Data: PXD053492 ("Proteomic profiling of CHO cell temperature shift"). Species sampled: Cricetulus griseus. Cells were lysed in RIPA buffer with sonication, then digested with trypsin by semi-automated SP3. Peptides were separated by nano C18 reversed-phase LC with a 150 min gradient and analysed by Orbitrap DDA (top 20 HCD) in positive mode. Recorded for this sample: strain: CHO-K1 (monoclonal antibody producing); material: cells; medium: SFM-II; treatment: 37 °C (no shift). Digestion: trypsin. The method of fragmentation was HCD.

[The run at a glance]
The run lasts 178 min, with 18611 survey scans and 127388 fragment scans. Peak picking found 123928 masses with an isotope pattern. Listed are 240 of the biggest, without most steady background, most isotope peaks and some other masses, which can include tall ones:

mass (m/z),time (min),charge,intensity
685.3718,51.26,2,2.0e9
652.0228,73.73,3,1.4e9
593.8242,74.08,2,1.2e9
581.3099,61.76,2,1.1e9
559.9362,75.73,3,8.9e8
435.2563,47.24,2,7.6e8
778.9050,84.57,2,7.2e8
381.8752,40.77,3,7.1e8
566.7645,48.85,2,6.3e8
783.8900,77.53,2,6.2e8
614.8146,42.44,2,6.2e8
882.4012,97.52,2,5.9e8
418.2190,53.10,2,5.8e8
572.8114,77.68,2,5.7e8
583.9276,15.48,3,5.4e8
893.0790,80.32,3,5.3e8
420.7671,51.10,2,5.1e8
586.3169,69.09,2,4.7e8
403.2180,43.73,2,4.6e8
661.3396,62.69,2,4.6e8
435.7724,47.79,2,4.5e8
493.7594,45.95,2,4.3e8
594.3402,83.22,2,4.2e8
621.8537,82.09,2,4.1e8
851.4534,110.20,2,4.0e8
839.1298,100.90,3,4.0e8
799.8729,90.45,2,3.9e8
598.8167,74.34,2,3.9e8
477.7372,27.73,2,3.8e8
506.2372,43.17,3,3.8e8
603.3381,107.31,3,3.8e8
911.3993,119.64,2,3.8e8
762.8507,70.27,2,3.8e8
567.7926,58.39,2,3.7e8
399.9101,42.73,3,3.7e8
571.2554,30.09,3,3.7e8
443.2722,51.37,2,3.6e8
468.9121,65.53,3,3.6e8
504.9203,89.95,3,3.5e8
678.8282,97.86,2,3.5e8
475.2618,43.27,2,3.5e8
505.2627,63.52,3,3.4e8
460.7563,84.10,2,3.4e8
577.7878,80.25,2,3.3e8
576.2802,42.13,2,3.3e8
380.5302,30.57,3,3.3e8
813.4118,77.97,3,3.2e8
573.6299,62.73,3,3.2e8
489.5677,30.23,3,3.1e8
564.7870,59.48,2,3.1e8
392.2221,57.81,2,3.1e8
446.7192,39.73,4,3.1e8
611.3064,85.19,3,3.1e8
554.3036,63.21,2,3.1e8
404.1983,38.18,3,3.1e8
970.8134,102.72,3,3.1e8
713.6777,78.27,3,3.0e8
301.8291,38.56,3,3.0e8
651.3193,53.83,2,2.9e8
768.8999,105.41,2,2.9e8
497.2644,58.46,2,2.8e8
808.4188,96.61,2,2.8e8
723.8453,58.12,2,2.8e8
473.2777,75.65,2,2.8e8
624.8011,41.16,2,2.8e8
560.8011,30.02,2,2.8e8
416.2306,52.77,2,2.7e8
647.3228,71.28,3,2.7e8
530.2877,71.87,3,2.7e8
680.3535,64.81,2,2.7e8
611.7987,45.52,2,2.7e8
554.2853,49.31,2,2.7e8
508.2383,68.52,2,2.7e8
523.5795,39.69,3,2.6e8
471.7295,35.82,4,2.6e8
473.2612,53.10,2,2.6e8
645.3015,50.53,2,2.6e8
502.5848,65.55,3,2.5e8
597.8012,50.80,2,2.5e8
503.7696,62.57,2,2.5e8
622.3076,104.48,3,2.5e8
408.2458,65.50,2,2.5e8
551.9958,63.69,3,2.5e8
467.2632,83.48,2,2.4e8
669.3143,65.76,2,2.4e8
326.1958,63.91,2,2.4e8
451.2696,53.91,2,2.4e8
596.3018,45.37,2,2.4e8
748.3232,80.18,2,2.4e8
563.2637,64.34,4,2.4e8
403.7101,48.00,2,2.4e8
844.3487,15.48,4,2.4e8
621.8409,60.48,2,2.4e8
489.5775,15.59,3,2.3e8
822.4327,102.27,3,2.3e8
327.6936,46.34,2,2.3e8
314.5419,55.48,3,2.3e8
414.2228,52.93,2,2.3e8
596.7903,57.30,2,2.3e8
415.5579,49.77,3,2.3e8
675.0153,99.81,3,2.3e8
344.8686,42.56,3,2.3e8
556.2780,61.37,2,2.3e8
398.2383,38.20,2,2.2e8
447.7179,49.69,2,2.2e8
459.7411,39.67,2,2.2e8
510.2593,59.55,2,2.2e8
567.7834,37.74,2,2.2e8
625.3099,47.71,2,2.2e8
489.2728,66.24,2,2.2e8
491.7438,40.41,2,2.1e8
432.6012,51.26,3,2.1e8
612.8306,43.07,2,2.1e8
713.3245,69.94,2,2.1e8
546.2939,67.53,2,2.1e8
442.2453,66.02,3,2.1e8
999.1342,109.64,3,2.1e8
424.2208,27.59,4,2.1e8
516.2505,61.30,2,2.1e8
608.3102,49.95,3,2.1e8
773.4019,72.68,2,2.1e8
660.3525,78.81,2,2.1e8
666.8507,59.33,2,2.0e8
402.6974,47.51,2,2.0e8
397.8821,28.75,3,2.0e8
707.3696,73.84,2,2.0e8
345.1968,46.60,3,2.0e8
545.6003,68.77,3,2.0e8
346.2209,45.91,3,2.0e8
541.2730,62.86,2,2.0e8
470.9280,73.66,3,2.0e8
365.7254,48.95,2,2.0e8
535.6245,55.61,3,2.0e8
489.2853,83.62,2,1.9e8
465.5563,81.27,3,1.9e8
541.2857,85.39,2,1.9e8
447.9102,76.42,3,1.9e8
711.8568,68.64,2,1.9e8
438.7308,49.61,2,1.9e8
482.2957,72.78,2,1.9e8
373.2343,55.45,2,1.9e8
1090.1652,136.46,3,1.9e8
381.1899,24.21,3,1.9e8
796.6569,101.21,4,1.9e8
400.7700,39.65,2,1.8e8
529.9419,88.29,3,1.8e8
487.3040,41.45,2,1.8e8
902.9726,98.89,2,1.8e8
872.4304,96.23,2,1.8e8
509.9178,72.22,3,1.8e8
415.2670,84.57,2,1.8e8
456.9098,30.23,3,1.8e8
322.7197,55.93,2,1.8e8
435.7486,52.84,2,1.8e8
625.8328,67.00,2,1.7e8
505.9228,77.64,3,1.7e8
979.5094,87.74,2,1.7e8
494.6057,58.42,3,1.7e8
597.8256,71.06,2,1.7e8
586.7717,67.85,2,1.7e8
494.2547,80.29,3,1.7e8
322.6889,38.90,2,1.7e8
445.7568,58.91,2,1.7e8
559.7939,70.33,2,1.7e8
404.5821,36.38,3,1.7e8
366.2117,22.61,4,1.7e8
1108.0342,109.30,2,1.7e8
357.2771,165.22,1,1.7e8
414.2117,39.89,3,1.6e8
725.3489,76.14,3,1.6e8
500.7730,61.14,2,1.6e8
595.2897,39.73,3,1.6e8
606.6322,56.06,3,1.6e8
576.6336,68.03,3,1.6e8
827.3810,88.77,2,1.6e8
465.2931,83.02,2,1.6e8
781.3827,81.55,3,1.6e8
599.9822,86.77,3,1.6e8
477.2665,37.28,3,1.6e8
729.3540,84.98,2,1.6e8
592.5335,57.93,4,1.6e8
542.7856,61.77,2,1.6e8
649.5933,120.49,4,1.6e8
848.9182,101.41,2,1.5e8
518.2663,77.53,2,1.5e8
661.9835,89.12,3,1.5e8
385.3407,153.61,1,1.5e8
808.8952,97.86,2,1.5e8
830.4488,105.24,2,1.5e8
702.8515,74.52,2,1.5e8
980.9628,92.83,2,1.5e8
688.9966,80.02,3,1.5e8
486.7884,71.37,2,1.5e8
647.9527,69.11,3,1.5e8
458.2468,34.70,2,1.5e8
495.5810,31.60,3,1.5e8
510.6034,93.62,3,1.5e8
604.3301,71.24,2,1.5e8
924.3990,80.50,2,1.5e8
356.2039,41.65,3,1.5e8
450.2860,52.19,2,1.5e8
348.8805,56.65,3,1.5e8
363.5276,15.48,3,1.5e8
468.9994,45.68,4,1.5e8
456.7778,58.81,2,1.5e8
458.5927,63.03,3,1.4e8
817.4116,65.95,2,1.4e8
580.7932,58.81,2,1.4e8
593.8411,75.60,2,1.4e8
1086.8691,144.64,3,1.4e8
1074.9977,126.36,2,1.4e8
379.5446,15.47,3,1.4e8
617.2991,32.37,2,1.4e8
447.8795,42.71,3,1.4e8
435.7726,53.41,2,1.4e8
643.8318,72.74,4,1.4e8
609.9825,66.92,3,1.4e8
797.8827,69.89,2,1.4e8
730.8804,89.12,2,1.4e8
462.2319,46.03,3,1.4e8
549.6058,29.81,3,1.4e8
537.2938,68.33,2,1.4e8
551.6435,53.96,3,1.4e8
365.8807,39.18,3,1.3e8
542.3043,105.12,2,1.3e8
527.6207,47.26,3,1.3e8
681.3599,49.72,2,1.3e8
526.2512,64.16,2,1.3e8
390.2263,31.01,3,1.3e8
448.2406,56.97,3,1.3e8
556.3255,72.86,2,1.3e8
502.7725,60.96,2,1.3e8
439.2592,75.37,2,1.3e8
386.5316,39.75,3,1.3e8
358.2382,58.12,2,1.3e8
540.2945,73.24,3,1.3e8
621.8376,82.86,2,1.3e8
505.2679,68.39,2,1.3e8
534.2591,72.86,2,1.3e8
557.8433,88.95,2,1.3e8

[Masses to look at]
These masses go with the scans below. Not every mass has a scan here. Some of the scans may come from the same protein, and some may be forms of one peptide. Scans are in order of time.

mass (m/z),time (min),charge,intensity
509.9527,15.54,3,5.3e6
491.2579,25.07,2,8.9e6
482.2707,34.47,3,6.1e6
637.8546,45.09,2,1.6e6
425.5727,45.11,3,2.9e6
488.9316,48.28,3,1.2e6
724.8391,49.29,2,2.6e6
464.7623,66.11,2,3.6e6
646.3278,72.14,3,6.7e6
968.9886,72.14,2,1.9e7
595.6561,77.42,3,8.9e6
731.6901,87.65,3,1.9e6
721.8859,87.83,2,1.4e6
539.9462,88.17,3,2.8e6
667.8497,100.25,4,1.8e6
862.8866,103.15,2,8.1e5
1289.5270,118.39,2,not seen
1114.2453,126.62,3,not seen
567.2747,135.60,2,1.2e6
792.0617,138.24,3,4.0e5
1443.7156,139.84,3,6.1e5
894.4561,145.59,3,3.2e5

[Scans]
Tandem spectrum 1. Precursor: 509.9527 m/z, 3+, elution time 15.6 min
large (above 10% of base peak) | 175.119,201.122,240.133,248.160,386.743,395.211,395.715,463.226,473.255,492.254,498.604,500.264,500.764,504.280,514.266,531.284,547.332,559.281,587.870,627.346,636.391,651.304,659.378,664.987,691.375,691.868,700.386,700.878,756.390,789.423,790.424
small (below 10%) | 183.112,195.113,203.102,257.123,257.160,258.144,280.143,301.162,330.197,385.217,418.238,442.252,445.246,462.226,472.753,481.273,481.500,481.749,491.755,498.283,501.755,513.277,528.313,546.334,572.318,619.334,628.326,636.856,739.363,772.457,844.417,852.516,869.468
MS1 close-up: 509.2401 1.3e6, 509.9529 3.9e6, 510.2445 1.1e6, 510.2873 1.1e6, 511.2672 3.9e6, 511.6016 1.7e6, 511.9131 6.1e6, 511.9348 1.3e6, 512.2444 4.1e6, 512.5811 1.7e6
Putative peptide: KQQLEELKQQQK 99%
Peak identities: 240.133 = b(2)-NH3 | 257.160 = b(2) | 258.144 = y(2)-NH3 | 330.197 = y(5) 2+ | 385.217 = b(3) | 386.743 = y(6) 2+ | 442.252 = y(7)-H2O 2+ | 481.273 = b(4)-NH3 | 504.280 = precursor-NH3 3+ | 513.277 = y(4)-H2O | 514.266 = y(4)-NH3 | 531.284 = y(4) | 572.318 = y(9) 2+ | 627.346 = b(5) | 659.378 = y(5) | 691.375 = b(11) 2+ | 691.868 = y(11)-NH3 2+ | 700.386 = y(11) 2+ | 739.363 = b(6)-NH3 | 756.390 = b(6) | 772.457 = y(6) | 869.468 = b(7)

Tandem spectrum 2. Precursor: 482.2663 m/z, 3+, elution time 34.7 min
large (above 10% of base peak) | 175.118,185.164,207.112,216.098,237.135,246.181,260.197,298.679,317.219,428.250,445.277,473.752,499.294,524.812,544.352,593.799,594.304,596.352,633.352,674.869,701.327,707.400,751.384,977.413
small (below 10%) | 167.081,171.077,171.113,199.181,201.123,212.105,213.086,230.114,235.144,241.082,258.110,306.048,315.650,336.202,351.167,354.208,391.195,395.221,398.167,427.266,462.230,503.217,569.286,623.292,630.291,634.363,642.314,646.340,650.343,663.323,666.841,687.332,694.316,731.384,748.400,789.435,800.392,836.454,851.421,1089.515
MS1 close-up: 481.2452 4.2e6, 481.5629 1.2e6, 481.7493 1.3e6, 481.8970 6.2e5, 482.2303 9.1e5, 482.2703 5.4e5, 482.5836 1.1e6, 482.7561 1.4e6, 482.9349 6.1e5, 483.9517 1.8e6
Putative peptide: GLGLSASLQRAESR 55% or none of these 45%
Peak identities: 171.113 = b(2) | 175.118 = y(1) | 391.195 = y(3) | 428.250 = b(5) | 462.230 = y(4) | 473.752 = y(8) 2+ | 499.294 = b(6)

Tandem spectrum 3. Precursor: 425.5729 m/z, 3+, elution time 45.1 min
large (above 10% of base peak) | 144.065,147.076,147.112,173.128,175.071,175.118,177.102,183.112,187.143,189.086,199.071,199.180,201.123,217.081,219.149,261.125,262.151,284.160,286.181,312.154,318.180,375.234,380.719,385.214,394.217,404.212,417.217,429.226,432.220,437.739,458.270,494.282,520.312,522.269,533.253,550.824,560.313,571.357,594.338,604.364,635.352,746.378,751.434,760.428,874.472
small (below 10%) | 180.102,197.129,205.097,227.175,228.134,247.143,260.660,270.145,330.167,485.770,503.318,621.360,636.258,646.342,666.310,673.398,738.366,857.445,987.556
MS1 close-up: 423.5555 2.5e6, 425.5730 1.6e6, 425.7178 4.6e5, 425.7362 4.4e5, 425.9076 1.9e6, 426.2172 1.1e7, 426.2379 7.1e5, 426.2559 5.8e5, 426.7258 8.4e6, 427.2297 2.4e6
Putative peptide: SSIINSLKQER 99%
Peak identities: 147.076 = a(2) | 175.071 = b(2) | 175.118 = y(1) | 270.145 = b(3)-H2O | 380.719 = y(6) 2+ | 429.226 = y(7)-NH3 2+ | 432.220 = y(3) | 437.739 = y(7) 2+ | 485.770 = y(8)-NH3 2+ | 494.282 = y(8) 2+ | 550.824 = y(9) 2+ | 560.313 = y(4) | 594.338 = y(10) 2+ | 673.398 = y(5) | 760.428 = y(6) | 857.445 = y(7)-NH3 | 874.472 = y(7) | 987.556 = y(8)
Likely interfering peptide: DTLM(ox)ISR (2+), giving 217.081 = b(2) | 262.151 = y(2) | 330.167 = b(3) | 375.234 = y(3) | 522.269 = y(4) | 635.352 = y(5)

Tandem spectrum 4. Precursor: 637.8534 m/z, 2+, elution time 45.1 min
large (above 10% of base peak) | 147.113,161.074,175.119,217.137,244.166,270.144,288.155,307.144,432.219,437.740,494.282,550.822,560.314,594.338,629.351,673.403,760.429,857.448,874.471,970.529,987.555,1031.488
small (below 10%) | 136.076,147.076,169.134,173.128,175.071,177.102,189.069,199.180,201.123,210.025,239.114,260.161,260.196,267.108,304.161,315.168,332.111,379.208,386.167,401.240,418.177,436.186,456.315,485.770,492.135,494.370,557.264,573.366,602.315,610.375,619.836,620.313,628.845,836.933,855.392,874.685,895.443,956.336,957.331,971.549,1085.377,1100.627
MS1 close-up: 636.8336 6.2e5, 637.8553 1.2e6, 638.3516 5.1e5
Same neutral mass as scan 3, in a different charge state and at about the same time. The peaks in common include scan 3's y(5), y(6), y(7), y(7) 2+, y(8), y(8) 2+, y(9) 2+ and y(10) 2+.
Putative peptide: SSIINSLKQER 99%
Peak identities: 147.076 = a(2) | 173.128 = int. SI-CO | 175.071 = b(2) | 175.119 = y(1) | 201.123 = int. SI | 260.161 = a(3) | 270.144 = b(3)-H2O | 288.155 = b(3) | 304.161 = y(2) | 315.168 = int. INS | 401.240 = b(4) | 432.219 = y(3) | 437.740 = y(7) 2+ | 485.770 = y(8)-NH3 2+ | 494.282 = y(8) 2+ | 550.822 = y(9) 2+ | 560.314 = y(4) | 594.338 = y(10) 2+ | 602.315 = b(6) | 628.845 = precursor-H2O 2+ | 673.403 = y(5) | 760.429 = y(6) | 857.448 = y(7)-NH3 | 874.471 = y(7) | 970.529 = y(8)-NH3 | 971.549 = b(9) | 987.555 = y(8)

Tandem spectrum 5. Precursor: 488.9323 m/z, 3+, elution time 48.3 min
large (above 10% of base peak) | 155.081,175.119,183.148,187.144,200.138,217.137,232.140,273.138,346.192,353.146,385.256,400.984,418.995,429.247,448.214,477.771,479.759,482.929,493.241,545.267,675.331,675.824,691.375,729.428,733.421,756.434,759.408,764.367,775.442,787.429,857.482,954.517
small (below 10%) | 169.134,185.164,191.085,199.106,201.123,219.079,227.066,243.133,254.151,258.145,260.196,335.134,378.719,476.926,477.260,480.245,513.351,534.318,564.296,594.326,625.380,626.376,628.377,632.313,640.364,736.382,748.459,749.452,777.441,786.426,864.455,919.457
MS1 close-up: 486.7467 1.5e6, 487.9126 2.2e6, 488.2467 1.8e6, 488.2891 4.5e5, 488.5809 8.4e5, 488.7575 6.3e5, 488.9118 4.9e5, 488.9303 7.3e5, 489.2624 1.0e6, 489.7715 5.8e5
Putative peptide: QDGPLPTGADKPLR 99%
Peak identities: 175.119 = y(1) | 227.066 = b(2)-NH3 | 378.719 = y(7) 2+ | 385.256 = y(3) | 429.247 = y(8) 2+ | 477.771 = y(9) 2+ | 482.929 = precursor-H2O 3+ | 493.241 = b(5)-H2O | 513.351 = y(4) | 534.318 = y(10) 2+ | 628.377 = y(5) | 756.434 = y(7) | 857.482 = y(8)

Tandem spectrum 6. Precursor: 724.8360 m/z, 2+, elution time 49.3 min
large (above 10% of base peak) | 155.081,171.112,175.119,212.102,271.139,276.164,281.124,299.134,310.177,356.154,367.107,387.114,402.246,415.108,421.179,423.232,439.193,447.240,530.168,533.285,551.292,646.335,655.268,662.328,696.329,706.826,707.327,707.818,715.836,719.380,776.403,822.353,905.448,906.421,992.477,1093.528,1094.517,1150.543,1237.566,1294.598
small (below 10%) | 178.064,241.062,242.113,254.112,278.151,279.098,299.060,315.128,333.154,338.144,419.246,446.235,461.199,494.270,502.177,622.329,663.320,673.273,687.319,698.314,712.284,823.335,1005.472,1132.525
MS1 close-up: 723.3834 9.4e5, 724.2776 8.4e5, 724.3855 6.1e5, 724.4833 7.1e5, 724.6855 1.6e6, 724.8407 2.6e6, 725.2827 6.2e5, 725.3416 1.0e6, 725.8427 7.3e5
Putative peptide: GPGSGTSEGPAGAFTR 99%
Peak identities: 155.081 = b(2) | 175.119 = y(1) | 212.102 = b(3) | 242.113 = int. PGS | 271.139 = a(4) | 276.164 = y(2) | 281.124 = b(4)-H2O | 299.134 = b(4) | 338.144 = b(5)-H2O | 356.154 = b(5) | 423.232 = y(3) | 439.193 = b(6)-H2O | 494.270 = y(4) | 533.285 = y(5)-H2O | 551.292 = y(5) | 622.329 = y(6) | 655.268 = b(8)-H2O | 673.273 = b(8) | 687.319 = y(15)-H2O 2+ | 696.329 = y(15) 2+ | 712.284 = b(9)-H2O | 715.836 = precursor-H2O 2+ | 719.380 = y(7) | 776.403 = y(8) | 905.448 = y(9) | 992.477 = y(10) | 1093.528 = y(11) | 1132.525 = y(12)-H2O | 1150.543 = y(12) | 1237.566 = y(13) | 1294.598 = y(14)

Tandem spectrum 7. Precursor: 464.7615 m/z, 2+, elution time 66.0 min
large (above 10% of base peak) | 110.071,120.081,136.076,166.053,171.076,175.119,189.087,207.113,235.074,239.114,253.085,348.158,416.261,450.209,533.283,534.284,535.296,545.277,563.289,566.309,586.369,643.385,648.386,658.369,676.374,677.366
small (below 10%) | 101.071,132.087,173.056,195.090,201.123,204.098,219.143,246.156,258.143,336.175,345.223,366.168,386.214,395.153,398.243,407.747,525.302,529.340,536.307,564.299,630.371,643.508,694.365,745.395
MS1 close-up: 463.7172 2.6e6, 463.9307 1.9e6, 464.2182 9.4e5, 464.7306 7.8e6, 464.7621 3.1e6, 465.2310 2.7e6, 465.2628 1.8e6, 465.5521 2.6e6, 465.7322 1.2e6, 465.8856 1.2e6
Putative peptide: DGLGGLAVAR 99%
Peak identities: 173.056 = b(2) | 175.119 = y(1) | 246.156 = y(2) | 258.143 = a(3) | 345.223 = y(3) | 416.261 = y(4) | 529.340 = y(5) | 586.369 = y(6) | 643.385 = y(7)

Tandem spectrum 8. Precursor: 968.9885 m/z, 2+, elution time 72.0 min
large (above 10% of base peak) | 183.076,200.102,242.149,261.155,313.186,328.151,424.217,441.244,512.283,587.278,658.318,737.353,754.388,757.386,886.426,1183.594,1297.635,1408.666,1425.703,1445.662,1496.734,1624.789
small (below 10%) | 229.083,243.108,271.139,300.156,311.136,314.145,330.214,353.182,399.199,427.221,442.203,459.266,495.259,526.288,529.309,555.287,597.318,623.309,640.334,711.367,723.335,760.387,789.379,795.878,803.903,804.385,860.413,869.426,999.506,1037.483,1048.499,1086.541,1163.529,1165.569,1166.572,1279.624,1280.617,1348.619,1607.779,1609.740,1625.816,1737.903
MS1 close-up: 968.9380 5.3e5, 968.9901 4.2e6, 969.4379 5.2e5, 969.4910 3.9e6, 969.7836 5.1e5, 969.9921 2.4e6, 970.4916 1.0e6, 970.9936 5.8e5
Putative peptide: AQIQAQNPSIEVAYYNK 99%
Peak identities: 183.076 = b(2)-NH3 | 200.102 = b(2) | 242.149 = int. QI | 243.108 = int. QN | 261.155 = y(2) | 300.156 = int. EVA | 313.186 = b(3) | 314.145 = int. AQN | 424.217 = y(3) | 441.244 = b(4) | 442.203 = int. QAQN | 495.259 = b(5)-NH3 | 512.283 = b(5) | 526.288 = int. PSIEV | 587.278 = y(4) | 623.309 = b(6)-NH3 | 640.334 = b(6) | 658.318 = y(5) | 737.353 = b(7)-NH3 | 754.388 = b(7) | 757.386 = y(6) | 803.903 = y(14)-H2O 2+ | 804.385 = y(14)-NH3 2+ | 886.426 = y(7) | 999.506 = y(8) | 1086.541 = y(9) | 1166.572 = y(10)-NH3 | 1183.594 = y(10) | 1279.624 = y(11)-H2O | 1280.617 = y(11)-NH3 | 1297.635 = y(11) | 1408.666 = y(12)-NH3 | 1425.703 = y(12) | 1496.734 = y(13) | 1607.779 = y(14)-NH3 | 1624.789 = y(14)

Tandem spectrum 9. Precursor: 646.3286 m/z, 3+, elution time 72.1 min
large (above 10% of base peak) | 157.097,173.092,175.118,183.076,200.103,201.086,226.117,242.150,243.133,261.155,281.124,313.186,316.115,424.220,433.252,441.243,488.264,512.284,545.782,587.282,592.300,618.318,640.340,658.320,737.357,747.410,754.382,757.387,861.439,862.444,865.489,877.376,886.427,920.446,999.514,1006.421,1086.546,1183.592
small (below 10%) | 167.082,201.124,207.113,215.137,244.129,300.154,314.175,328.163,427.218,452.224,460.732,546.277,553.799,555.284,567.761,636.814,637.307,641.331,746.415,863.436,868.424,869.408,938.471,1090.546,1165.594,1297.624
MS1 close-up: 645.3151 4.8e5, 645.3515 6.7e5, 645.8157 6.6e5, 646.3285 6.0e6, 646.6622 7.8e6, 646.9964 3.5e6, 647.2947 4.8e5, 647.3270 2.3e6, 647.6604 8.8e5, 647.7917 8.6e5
The same neutral mass as scan 8, at another charge and at about the same time. The peaks in common include that scan's y(3), y(4), y(5), y(6), y(7), y(8), y(9) and y(10).
Putative peptide: AQIQAQNPSIEVAYYNK 99%
Peak identities: 183.076 = b(2)-NH3 | 200.103 = b(2) | 201.124 = int. SI | 215.137 = int. IE-CO | 242.150 = int. QI | 243.133 = int. IE | 244.129 = y(2)-NH3 | 261.155 = y(2) | 300.154 = int. EVA | 313.186 = b(3) | 328.163 = int. QAQ | 424.220 = y(3) | 427.218 = int. PSIE | 441.243 = b(4) | 512.284 = b(5) | 587.282 = y(4) | 592.300 = y(10) 2+ | 640.340 = b(6) | 658.320 = y(5) | 737.357 = b(7)-NH3 | 754.382 = b(7) | 757.387 = y(6) | 868.424 = y(7)-H2O | 869.408 = y(7)-NH3 | 886.427 = y(7) | 920.446 = b(9)-H2O | 938.471 = b(9) | 999.514 = y(8) | 1086.546 = y(9) | 1165.594 = y(10)-H2O | 1183.592 = y(10)

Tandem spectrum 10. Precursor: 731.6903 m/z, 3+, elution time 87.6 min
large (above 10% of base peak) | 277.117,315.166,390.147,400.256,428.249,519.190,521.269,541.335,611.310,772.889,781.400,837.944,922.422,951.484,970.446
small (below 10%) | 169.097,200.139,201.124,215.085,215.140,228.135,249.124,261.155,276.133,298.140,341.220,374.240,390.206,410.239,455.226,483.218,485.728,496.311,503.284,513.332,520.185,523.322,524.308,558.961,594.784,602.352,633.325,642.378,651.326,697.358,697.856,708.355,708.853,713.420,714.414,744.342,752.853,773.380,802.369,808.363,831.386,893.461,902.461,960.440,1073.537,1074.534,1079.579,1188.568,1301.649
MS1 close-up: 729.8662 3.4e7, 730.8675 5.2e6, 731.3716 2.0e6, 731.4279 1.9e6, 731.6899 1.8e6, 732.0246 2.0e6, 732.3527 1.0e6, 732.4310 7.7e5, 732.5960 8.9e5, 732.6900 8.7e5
Putative peptide: C(pyrocam)VFELPAENAKPHDVEINK 70% or none of these 30%
Peak identities: 169.097 = int. PA | 200.139 = int. AK | 215.085 = a(2) | 228.135 = int. IN | 249.124 = int. FE-CO | 261.155 = y(2) | 277.117 = int. FE | 298.140 = int. PAE | 374.240 = y(3) | 390.147 = b(3) | 483.218 = int. PAENA | 503.284 = y(4) | 519.190 = b(4) | 602.352 = y(5) | 611.310 = int. PAENAK | 697.358 = y(12) 2+ | 697.856 = y(12) 2+ iso1 | 772.889 = y(14)-NH3 2+ | 781.400 = y(14) 2+ | 837.944 = y(15) 2+ | 893.461 = y(16)-H2O 2+ | 902.461 = y(16) 2+ | 951.484 = y(8) | 1079.579 = y(9)

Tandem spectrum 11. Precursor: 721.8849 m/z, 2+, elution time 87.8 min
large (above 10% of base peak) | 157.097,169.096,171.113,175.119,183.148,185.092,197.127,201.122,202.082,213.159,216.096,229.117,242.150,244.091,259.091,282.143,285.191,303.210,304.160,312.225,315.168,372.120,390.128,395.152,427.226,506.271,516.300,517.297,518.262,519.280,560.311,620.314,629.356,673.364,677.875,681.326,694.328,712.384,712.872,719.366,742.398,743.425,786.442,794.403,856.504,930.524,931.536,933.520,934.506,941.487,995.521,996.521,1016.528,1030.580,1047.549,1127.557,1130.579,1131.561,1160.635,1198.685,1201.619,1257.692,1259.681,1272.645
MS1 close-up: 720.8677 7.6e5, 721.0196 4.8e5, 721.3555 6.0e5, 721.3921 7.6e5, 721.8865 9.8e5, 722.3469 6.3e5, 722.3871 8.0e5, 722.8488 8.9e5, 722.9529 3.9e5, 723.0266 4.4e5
Putative peptide: VAAANC(cam)INIPLMR 99%
Peak identities: 171.113 = b(2) | 175.119 = y(1) | 242.150 = b(3) | 427.226 = b(5) | 516.300 = y(4) | 712.872 = precursor-H2O 2+ | 743.425 = y(6) | 856.504 = y(7) | 1016.528 = y(8) | 1130.579 = y(9) | 1201.619 = y(10) | 1272.645 = y(11)

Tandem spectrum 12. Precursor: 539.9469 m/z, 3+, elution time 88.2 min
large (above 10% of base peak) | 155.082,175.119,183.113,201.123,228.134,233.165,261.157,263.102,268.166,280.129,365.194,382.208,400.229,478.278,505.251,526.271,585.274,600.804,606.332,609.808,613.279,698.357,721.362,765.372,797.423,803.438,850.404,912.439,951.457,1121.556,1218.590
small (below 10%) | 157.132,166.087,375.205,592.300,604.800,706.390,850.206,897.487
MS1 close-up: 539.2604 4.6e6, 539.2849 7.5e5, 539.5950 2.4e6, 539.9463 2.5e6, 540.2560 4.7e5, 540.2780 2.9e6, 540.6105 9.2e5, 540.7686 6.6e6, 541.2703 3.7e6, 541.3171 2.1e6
Putative peptide: AGVATPGLTEDQLW(kyn)R 90%
Peak identities: 155.082 = int. PG | 175.119 = y(1) | 228.134 = b(3) | 268.166 = int. PGL | 365.194 = y(2) | 382.208 = b(5)-H2O | 478.278 = y(3) | 600.804 = y(10)-H2O 2+ | 606.332 = y(4) | 609.808 = y(10) 2+ | 613.279 = int. PGLTED | 721.362 = y(5) | 850.404 = y(6) | 951.457 = y(7) | 1121.556 = y(9)

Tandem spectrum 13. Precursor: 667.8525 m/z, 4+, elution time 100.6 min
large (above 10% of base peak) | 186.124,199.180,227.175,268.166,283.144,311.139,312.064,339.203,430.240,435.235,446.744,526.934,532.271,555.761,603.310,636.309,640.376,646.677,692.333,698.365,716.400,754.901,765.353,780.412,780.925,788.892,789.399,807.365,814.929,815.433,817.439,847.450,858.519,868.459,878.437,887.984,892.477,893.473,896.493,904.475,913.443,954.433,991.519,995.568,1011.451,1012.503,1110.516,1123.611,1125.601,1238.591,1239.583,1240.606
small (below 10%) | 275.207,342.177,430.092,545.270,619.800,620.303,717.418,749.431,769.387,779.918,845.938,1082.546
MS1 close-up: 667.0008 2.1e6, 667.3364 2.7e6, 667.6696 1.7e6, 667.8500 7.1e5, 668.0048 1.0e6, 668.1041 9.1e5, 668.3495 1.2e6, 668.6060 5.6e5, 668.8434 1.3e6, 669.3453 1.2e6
Putative peptide: KGGPSAGDVEAIKNAIANASTLAEVER 90%
Peak identities: 186.124 = b(2) | 532.271 = y(4) | 603.310 = y(5) | 698.365 = b(15) 2+ | 716.400 = y(6) | 754.901 = b(16) 2+ | 769.387 = b(9) | 817.439 = y(7) | 847.450 = b(18) 2+ | 904.475 = y(8) | 991.519 = y(19)-NH3 2+ | 1082.546 = b(12)
Likely interfering peptide: KDPELWGSVLLESNPYR (3+), giving 435.235 = y(3) | 636.309 = y(5) | 765.353 = y(6) | 878.437 = y(7) | 913.443 = b(8) | 1012.503 = b(9) | 1125.601 = b(10)

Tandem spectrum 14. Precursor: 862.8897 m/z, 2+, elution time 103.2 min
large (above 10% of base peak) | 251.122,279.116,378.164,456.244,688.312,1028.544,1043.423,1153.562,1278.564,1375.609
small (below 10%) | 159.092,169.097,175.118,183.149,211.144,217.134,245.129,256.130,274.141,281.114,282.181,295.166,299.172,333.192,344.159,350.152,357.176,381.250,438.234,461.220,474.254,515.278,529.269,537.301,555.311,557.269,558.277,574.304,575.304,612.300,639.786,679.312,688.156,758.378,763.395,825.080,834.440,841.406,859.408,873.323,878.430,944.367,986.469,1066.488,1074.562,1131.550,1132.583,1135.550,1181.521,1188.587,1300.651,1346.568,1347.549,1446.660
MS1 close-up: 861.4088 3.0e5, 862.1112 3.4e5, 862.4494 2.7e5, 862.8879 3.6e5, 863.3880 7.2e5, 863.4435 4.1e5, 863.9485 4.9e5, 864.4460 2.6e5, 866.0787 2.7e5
Putative peptide: MFAPPDTSDMEAVWK 99%
Peak identities: 159.092 = W immonium | 169.097 = int. AP | 251.122 = a(2) | 279.116 = b(2) | 333.192 = y(2) | 350.152 = b(3) | 639.786 = y(11) 2+ | 679.312 = y(12)-H2O 2+ | 688.312 = y(12) 2+ | 944.367 = b(9)-H2O | 1066.488 = y(9) | 1181.521 = y(10) | 1278.564 = y(11) | 1375.609 = y(12) | 1446.660 = y(13)

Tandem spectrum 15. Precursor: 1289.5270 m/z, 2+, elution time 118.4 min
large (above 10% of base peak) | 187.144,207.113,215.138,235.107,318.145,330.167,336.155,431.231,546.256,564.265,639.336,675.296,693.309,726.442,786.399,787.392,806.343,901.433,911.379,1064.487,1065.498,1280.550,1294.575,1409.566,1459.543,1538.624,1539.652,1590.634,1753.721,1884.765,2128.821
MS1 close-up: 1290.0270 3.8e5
Putative peptide: SFTLDEMSQEDDDYDFKTDYL picked at isotope +1 99%
Peak identities: 187.144 = int. TL-CO | 207.113 = a(2) | 215.138 = int. TL | 235.107 = b(2) | 318.145 = b(3)-H2O | 330.167 = int. TLD | 336.155 = b(3) | 431.231 = b(4)-H2O | 546.256 = b(5)-H2O | 564.265 = b(5) | 639.336 = y(5) | 675.296 = b(6)-H2O | 693.309 = b(6) | 786.399 = y(6) | 806.343 = b(7)-H2O | 901.433 = y(7) | 911.379 = b(8) | 1064.487 = y(8) | 1065.498 = y(8) iso1 | 1409.566 = y(11) | 1538.624 = y(12) | 1753.721 = y(14) | 1884.765 = y(15) | 2128.821 = y(17)

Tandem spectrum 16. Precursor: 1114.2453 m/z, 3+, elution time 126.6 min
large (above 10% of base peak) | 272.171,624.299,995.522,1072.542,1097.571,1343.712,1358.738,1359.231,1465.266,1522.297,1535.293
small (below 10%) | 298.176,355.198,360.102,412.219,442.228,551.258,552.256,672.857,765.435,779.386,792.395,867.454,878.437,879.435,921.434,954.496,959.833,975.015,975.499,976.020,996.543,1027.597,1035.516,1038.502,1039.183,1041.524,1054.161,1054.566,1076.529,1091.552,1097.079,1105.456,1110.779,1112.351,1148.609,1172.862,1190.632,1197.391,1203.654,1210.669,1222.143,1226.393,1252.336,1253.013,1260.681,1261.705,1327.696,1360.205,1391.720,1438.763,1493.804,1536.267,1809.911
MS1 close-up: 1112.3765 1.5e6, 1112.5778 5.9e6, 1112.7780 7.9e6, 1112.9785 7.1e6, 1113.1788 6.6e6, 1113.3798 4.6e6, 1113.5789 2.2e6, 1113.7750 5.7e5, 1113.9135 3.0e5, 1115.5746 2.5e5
Putative peptide: no reliable match

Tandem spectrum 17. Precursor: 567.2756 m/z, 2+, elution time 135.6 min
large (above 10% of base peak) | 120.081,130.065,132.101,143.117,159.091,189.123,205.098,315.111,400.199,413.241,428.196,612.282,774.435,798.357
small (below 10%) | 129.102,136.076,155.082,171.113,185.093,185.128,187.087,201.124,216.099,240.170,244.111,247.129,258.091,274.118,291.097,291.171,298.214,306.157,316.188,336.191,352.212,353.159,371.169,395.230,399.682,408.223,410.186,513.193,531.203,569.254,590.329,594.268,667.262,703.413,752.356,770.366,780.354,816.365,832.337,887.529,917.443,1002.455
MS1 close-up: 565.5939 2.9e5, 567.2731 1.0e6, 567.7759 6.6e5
Putative peptide: C(cam)PGIPSWFGL 99%
Peak identities: 120.081 = F immonium | 132.101 = y(1) | 155.082 = int. PG | 159.091 = W immonium | 171.113 = y(2)-H2O | 185.093 = int. PS | 189.123 = y(2) | 205.098 = int. FG | 258.091 = b(2) | 274.118 = int. SW | 315.111 = b(3) | 336.191 = y(3) | 353.159 = int. PSW-H2O | 371.169 = int. PSW | 400.199 = a(4) | 410.186 = b(4)-H2O | 428.196 = b(4) | 594.268 = b(6)-H2O | 612.282 = b(6) | 770.366 = a(7) | 780.354 = b(7)-H2O | 798.357 = b(7) | 1002.455 = b(9)

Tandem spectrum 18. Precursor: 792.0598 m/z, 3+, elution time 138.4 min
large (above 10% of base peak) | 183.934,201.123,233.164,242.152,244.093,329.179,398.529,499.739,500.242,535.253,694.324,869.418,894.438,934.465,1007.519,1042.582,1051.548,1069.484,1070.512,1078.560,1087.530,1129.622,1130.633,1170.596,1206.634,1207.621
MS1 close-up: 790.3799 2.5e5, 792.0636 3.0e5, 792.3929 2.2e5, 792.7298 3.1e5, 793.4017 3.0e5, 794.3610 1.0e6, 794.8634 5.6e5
Putative peptide: IQSPQEWEAVQALTVLEACMK 90%
Peak identities: 201.123 = int. TV | 242.152 = b(2) | 329.179 = b(3) | 694.324 = y(6) | 869.418 = b(7) | 894.438 = y(8) | 1007.519 = y(9) | 1069.484 = b(9) | 1078.560 = y(10) | 1206.634 = y(11)

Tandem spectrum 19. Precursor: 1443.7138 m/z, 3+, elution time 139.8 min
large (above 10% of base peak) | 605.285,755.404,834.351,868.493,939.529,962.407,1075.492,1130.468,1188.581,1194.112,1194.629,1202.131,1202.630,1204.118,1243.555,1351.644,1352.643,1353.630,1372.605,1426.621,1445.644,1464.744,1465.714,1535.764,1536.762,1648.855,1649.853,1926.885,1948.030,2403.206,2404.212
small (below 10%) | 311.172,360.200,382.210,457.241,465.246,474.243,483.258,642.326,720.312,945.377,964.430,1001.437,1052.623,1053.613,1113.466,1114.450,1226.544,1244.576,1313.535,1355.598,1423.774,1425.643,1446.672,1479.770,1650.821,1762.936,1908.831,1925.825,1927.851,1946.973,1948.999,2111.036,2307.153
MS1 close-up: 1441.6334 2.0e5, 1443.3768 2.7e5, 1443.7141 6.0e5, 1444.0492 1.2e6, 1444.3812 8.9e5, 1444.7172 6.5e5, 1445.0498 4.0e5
Putative peptide: LLDQC(cam)ENQELEAPGGVATPPVYGQLLALYLLQNDMNNAR picked at isotope +1 80% or LLDQC(cam)ENQELEAPGGVATPPVYGQ(deam)LLALYLLQNDMNNAR 5% or none of these 15%
The 1 Da shift has two readings: isotope or deamidation.
Peak identities (top candidate): 311.172 = int. PGGV | 360.200 = y(3) | 382.210 = int. PGGVA | 474.243 = y(4) | 483.258 = int. PGGVAT | 605.285 = y(5) | 642.326 = int. PPVYGQ | 720.312 = y(6) | 834.351 = y(7) | 945.377 = y(8)-NH3 | 962.407 = y(8) | 1001.437 = b(8) | 1075.492 = y(9) | 1113.466 = b(9)-NH3 | 1130.468 = b(9) | 1188.581 = y(10) | 1202.131 = y(21) 2+ | 1202.630 = y(21) 2+ iso1 | 1226.544 = b(10)-NH3 | 1243.555 = b(10) | 1351.644 = y(11) | 1352.643 = y(11) iso1 | 1355.598 = b(11)-NH3 | 1372.605 = b(11) | 1425.643 = b(12)-H2O | 1426.621 = b(12)-NH3 | 1464.744 = y(12) | 1535.764 = y(13) | 1536.762 = y(13) iso1 | 1648.855 = y(14) | 1649.853 = y(14) iso1 | 1908.831 = b(18)-NH3

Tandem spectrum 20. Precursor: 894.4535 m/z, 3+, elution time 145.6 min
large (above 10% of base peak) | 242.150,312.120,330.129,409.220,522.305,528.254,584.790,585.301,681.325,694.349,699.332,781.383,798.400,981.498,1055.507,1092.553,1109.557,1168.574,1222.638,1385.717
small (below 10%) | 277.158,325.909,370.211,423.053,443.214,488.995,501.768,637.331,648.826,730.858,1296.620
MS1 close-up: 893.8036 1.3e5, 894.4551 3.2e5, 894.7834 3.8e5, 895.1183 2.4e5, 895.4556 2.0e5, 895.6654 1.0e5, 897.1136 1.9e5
Putative peptide: EEAIQQVADALQYLQSISGDIFSR 99%
Peak identities: 242.150 = int. IQ | 312.120 = b(3)-H2O | 330.129 = b(3) | 370.211 = int. IQQ | 409.220 = y(3) | 443.214 = b(4) | 522.305 = y(4) | 637.331 = y(5) | 681.325 = b(6)-H2O | 694.349 = y(6) | 699.332 = b(6) | 781.383 = y(7) | 798.400 = b(7) | 981.498 = y(9) | 1055.507 = b(10) | 1109.557 = y(10) | 1168.574 = b(11) | 1222.638 = y(11) | 1385.717 = y(12)

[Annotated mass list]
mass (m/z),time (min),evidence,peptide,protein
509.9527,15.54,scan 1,KQQLEELKQQQK,Gnl3
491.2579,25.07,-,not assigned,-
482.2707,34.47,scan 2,GLGLSASLQRAESR (uncertain),"Crocc, if the peptide is right"
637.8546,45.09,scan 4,SSIINSLKQER,Gnl3
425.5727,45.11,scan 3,SSIINSLKQER,Gnl3
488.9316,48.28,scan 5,QDGPLPTGADKPLR,Fubp3
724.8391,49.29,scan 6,GPGSGTSEGPAGAFTR,Putative WAS protein family-like protein (A0A061IDF0)
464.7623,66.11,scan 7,DGLGGLAVAR,Fubp3
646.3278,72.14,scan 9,AQIQAQNPSIEVAYYNK,Sfxn3
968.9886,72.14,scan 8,AQIQAQNPSIEVAYYNK,Sfxn3
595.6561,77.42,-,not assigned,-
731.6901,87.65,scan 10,C(pyrocam)VFELPAENAKPHDVEINK (uncertain),"Vapb, if the peptide is right"
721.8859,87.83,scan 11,VAAANC(cam)INIPLMR,Sfxn3
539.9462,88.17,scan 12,AGVATPGLTEDQLW(kyn)R,Sfxn3
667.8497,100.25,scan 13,KGGPSAGDVEAIKNAIANASTLAEVER,Snrpa1
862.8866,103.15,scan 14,MFAPPDTSDMEAVWK,Vapb
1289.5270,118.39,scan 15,SFTLDEMSQEDDDYDFKTDYL picked at isotope +1,Gnl3
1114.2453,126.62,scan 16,not assigned,-
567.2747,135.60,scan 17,C(cam)PGIPSWFGL,Large ribosomal subunit protein uL23m (A0A061ID04)
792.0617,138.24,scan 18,IQSPQEWEAVQALTVLEACMK,Gga3
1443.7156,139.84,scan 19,LLDQC(cam)ENQELEAPGGVATPPVYGQLLALYLLQNDMNNAR picked at isotope +1 (uncertain),Cops8
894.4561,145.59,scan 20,EEAIQQVADALQYLQSISGDIFSR,Putative WAS protein family-like protein (A0A061IDF0)

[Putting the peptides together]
- Scans 1, 3, 4 and 15: 3 peptides of Guanine nucleotide-binding protein-like 3 (Gnl3, A0A3L7GUZ0). These scans cover residues 68-79, 263-273 and 515-535 of its 535 residues.
- Scans 5 and 7: 2 peptides of Far upstream element (FUSE) binding protein 3 (Fubp3, A0A8C2LXA1). These scans cover residues 200-213 and 328-337 of its 568 residues.
- Scans 6 and 20: 2 peptides of Putative WAS protein family-like protein (H671_2g6907, A0A061IDF0). These scans cover residues 140-163 and 548-563 of its 588 residues.
- Scans 8, 9, 11 and 12: 3 peptides of Sidoreflexin (Sfxn3, G3IDB0). These scans cover residues 55-69, 184-196 and 303-319 of its 321 residues.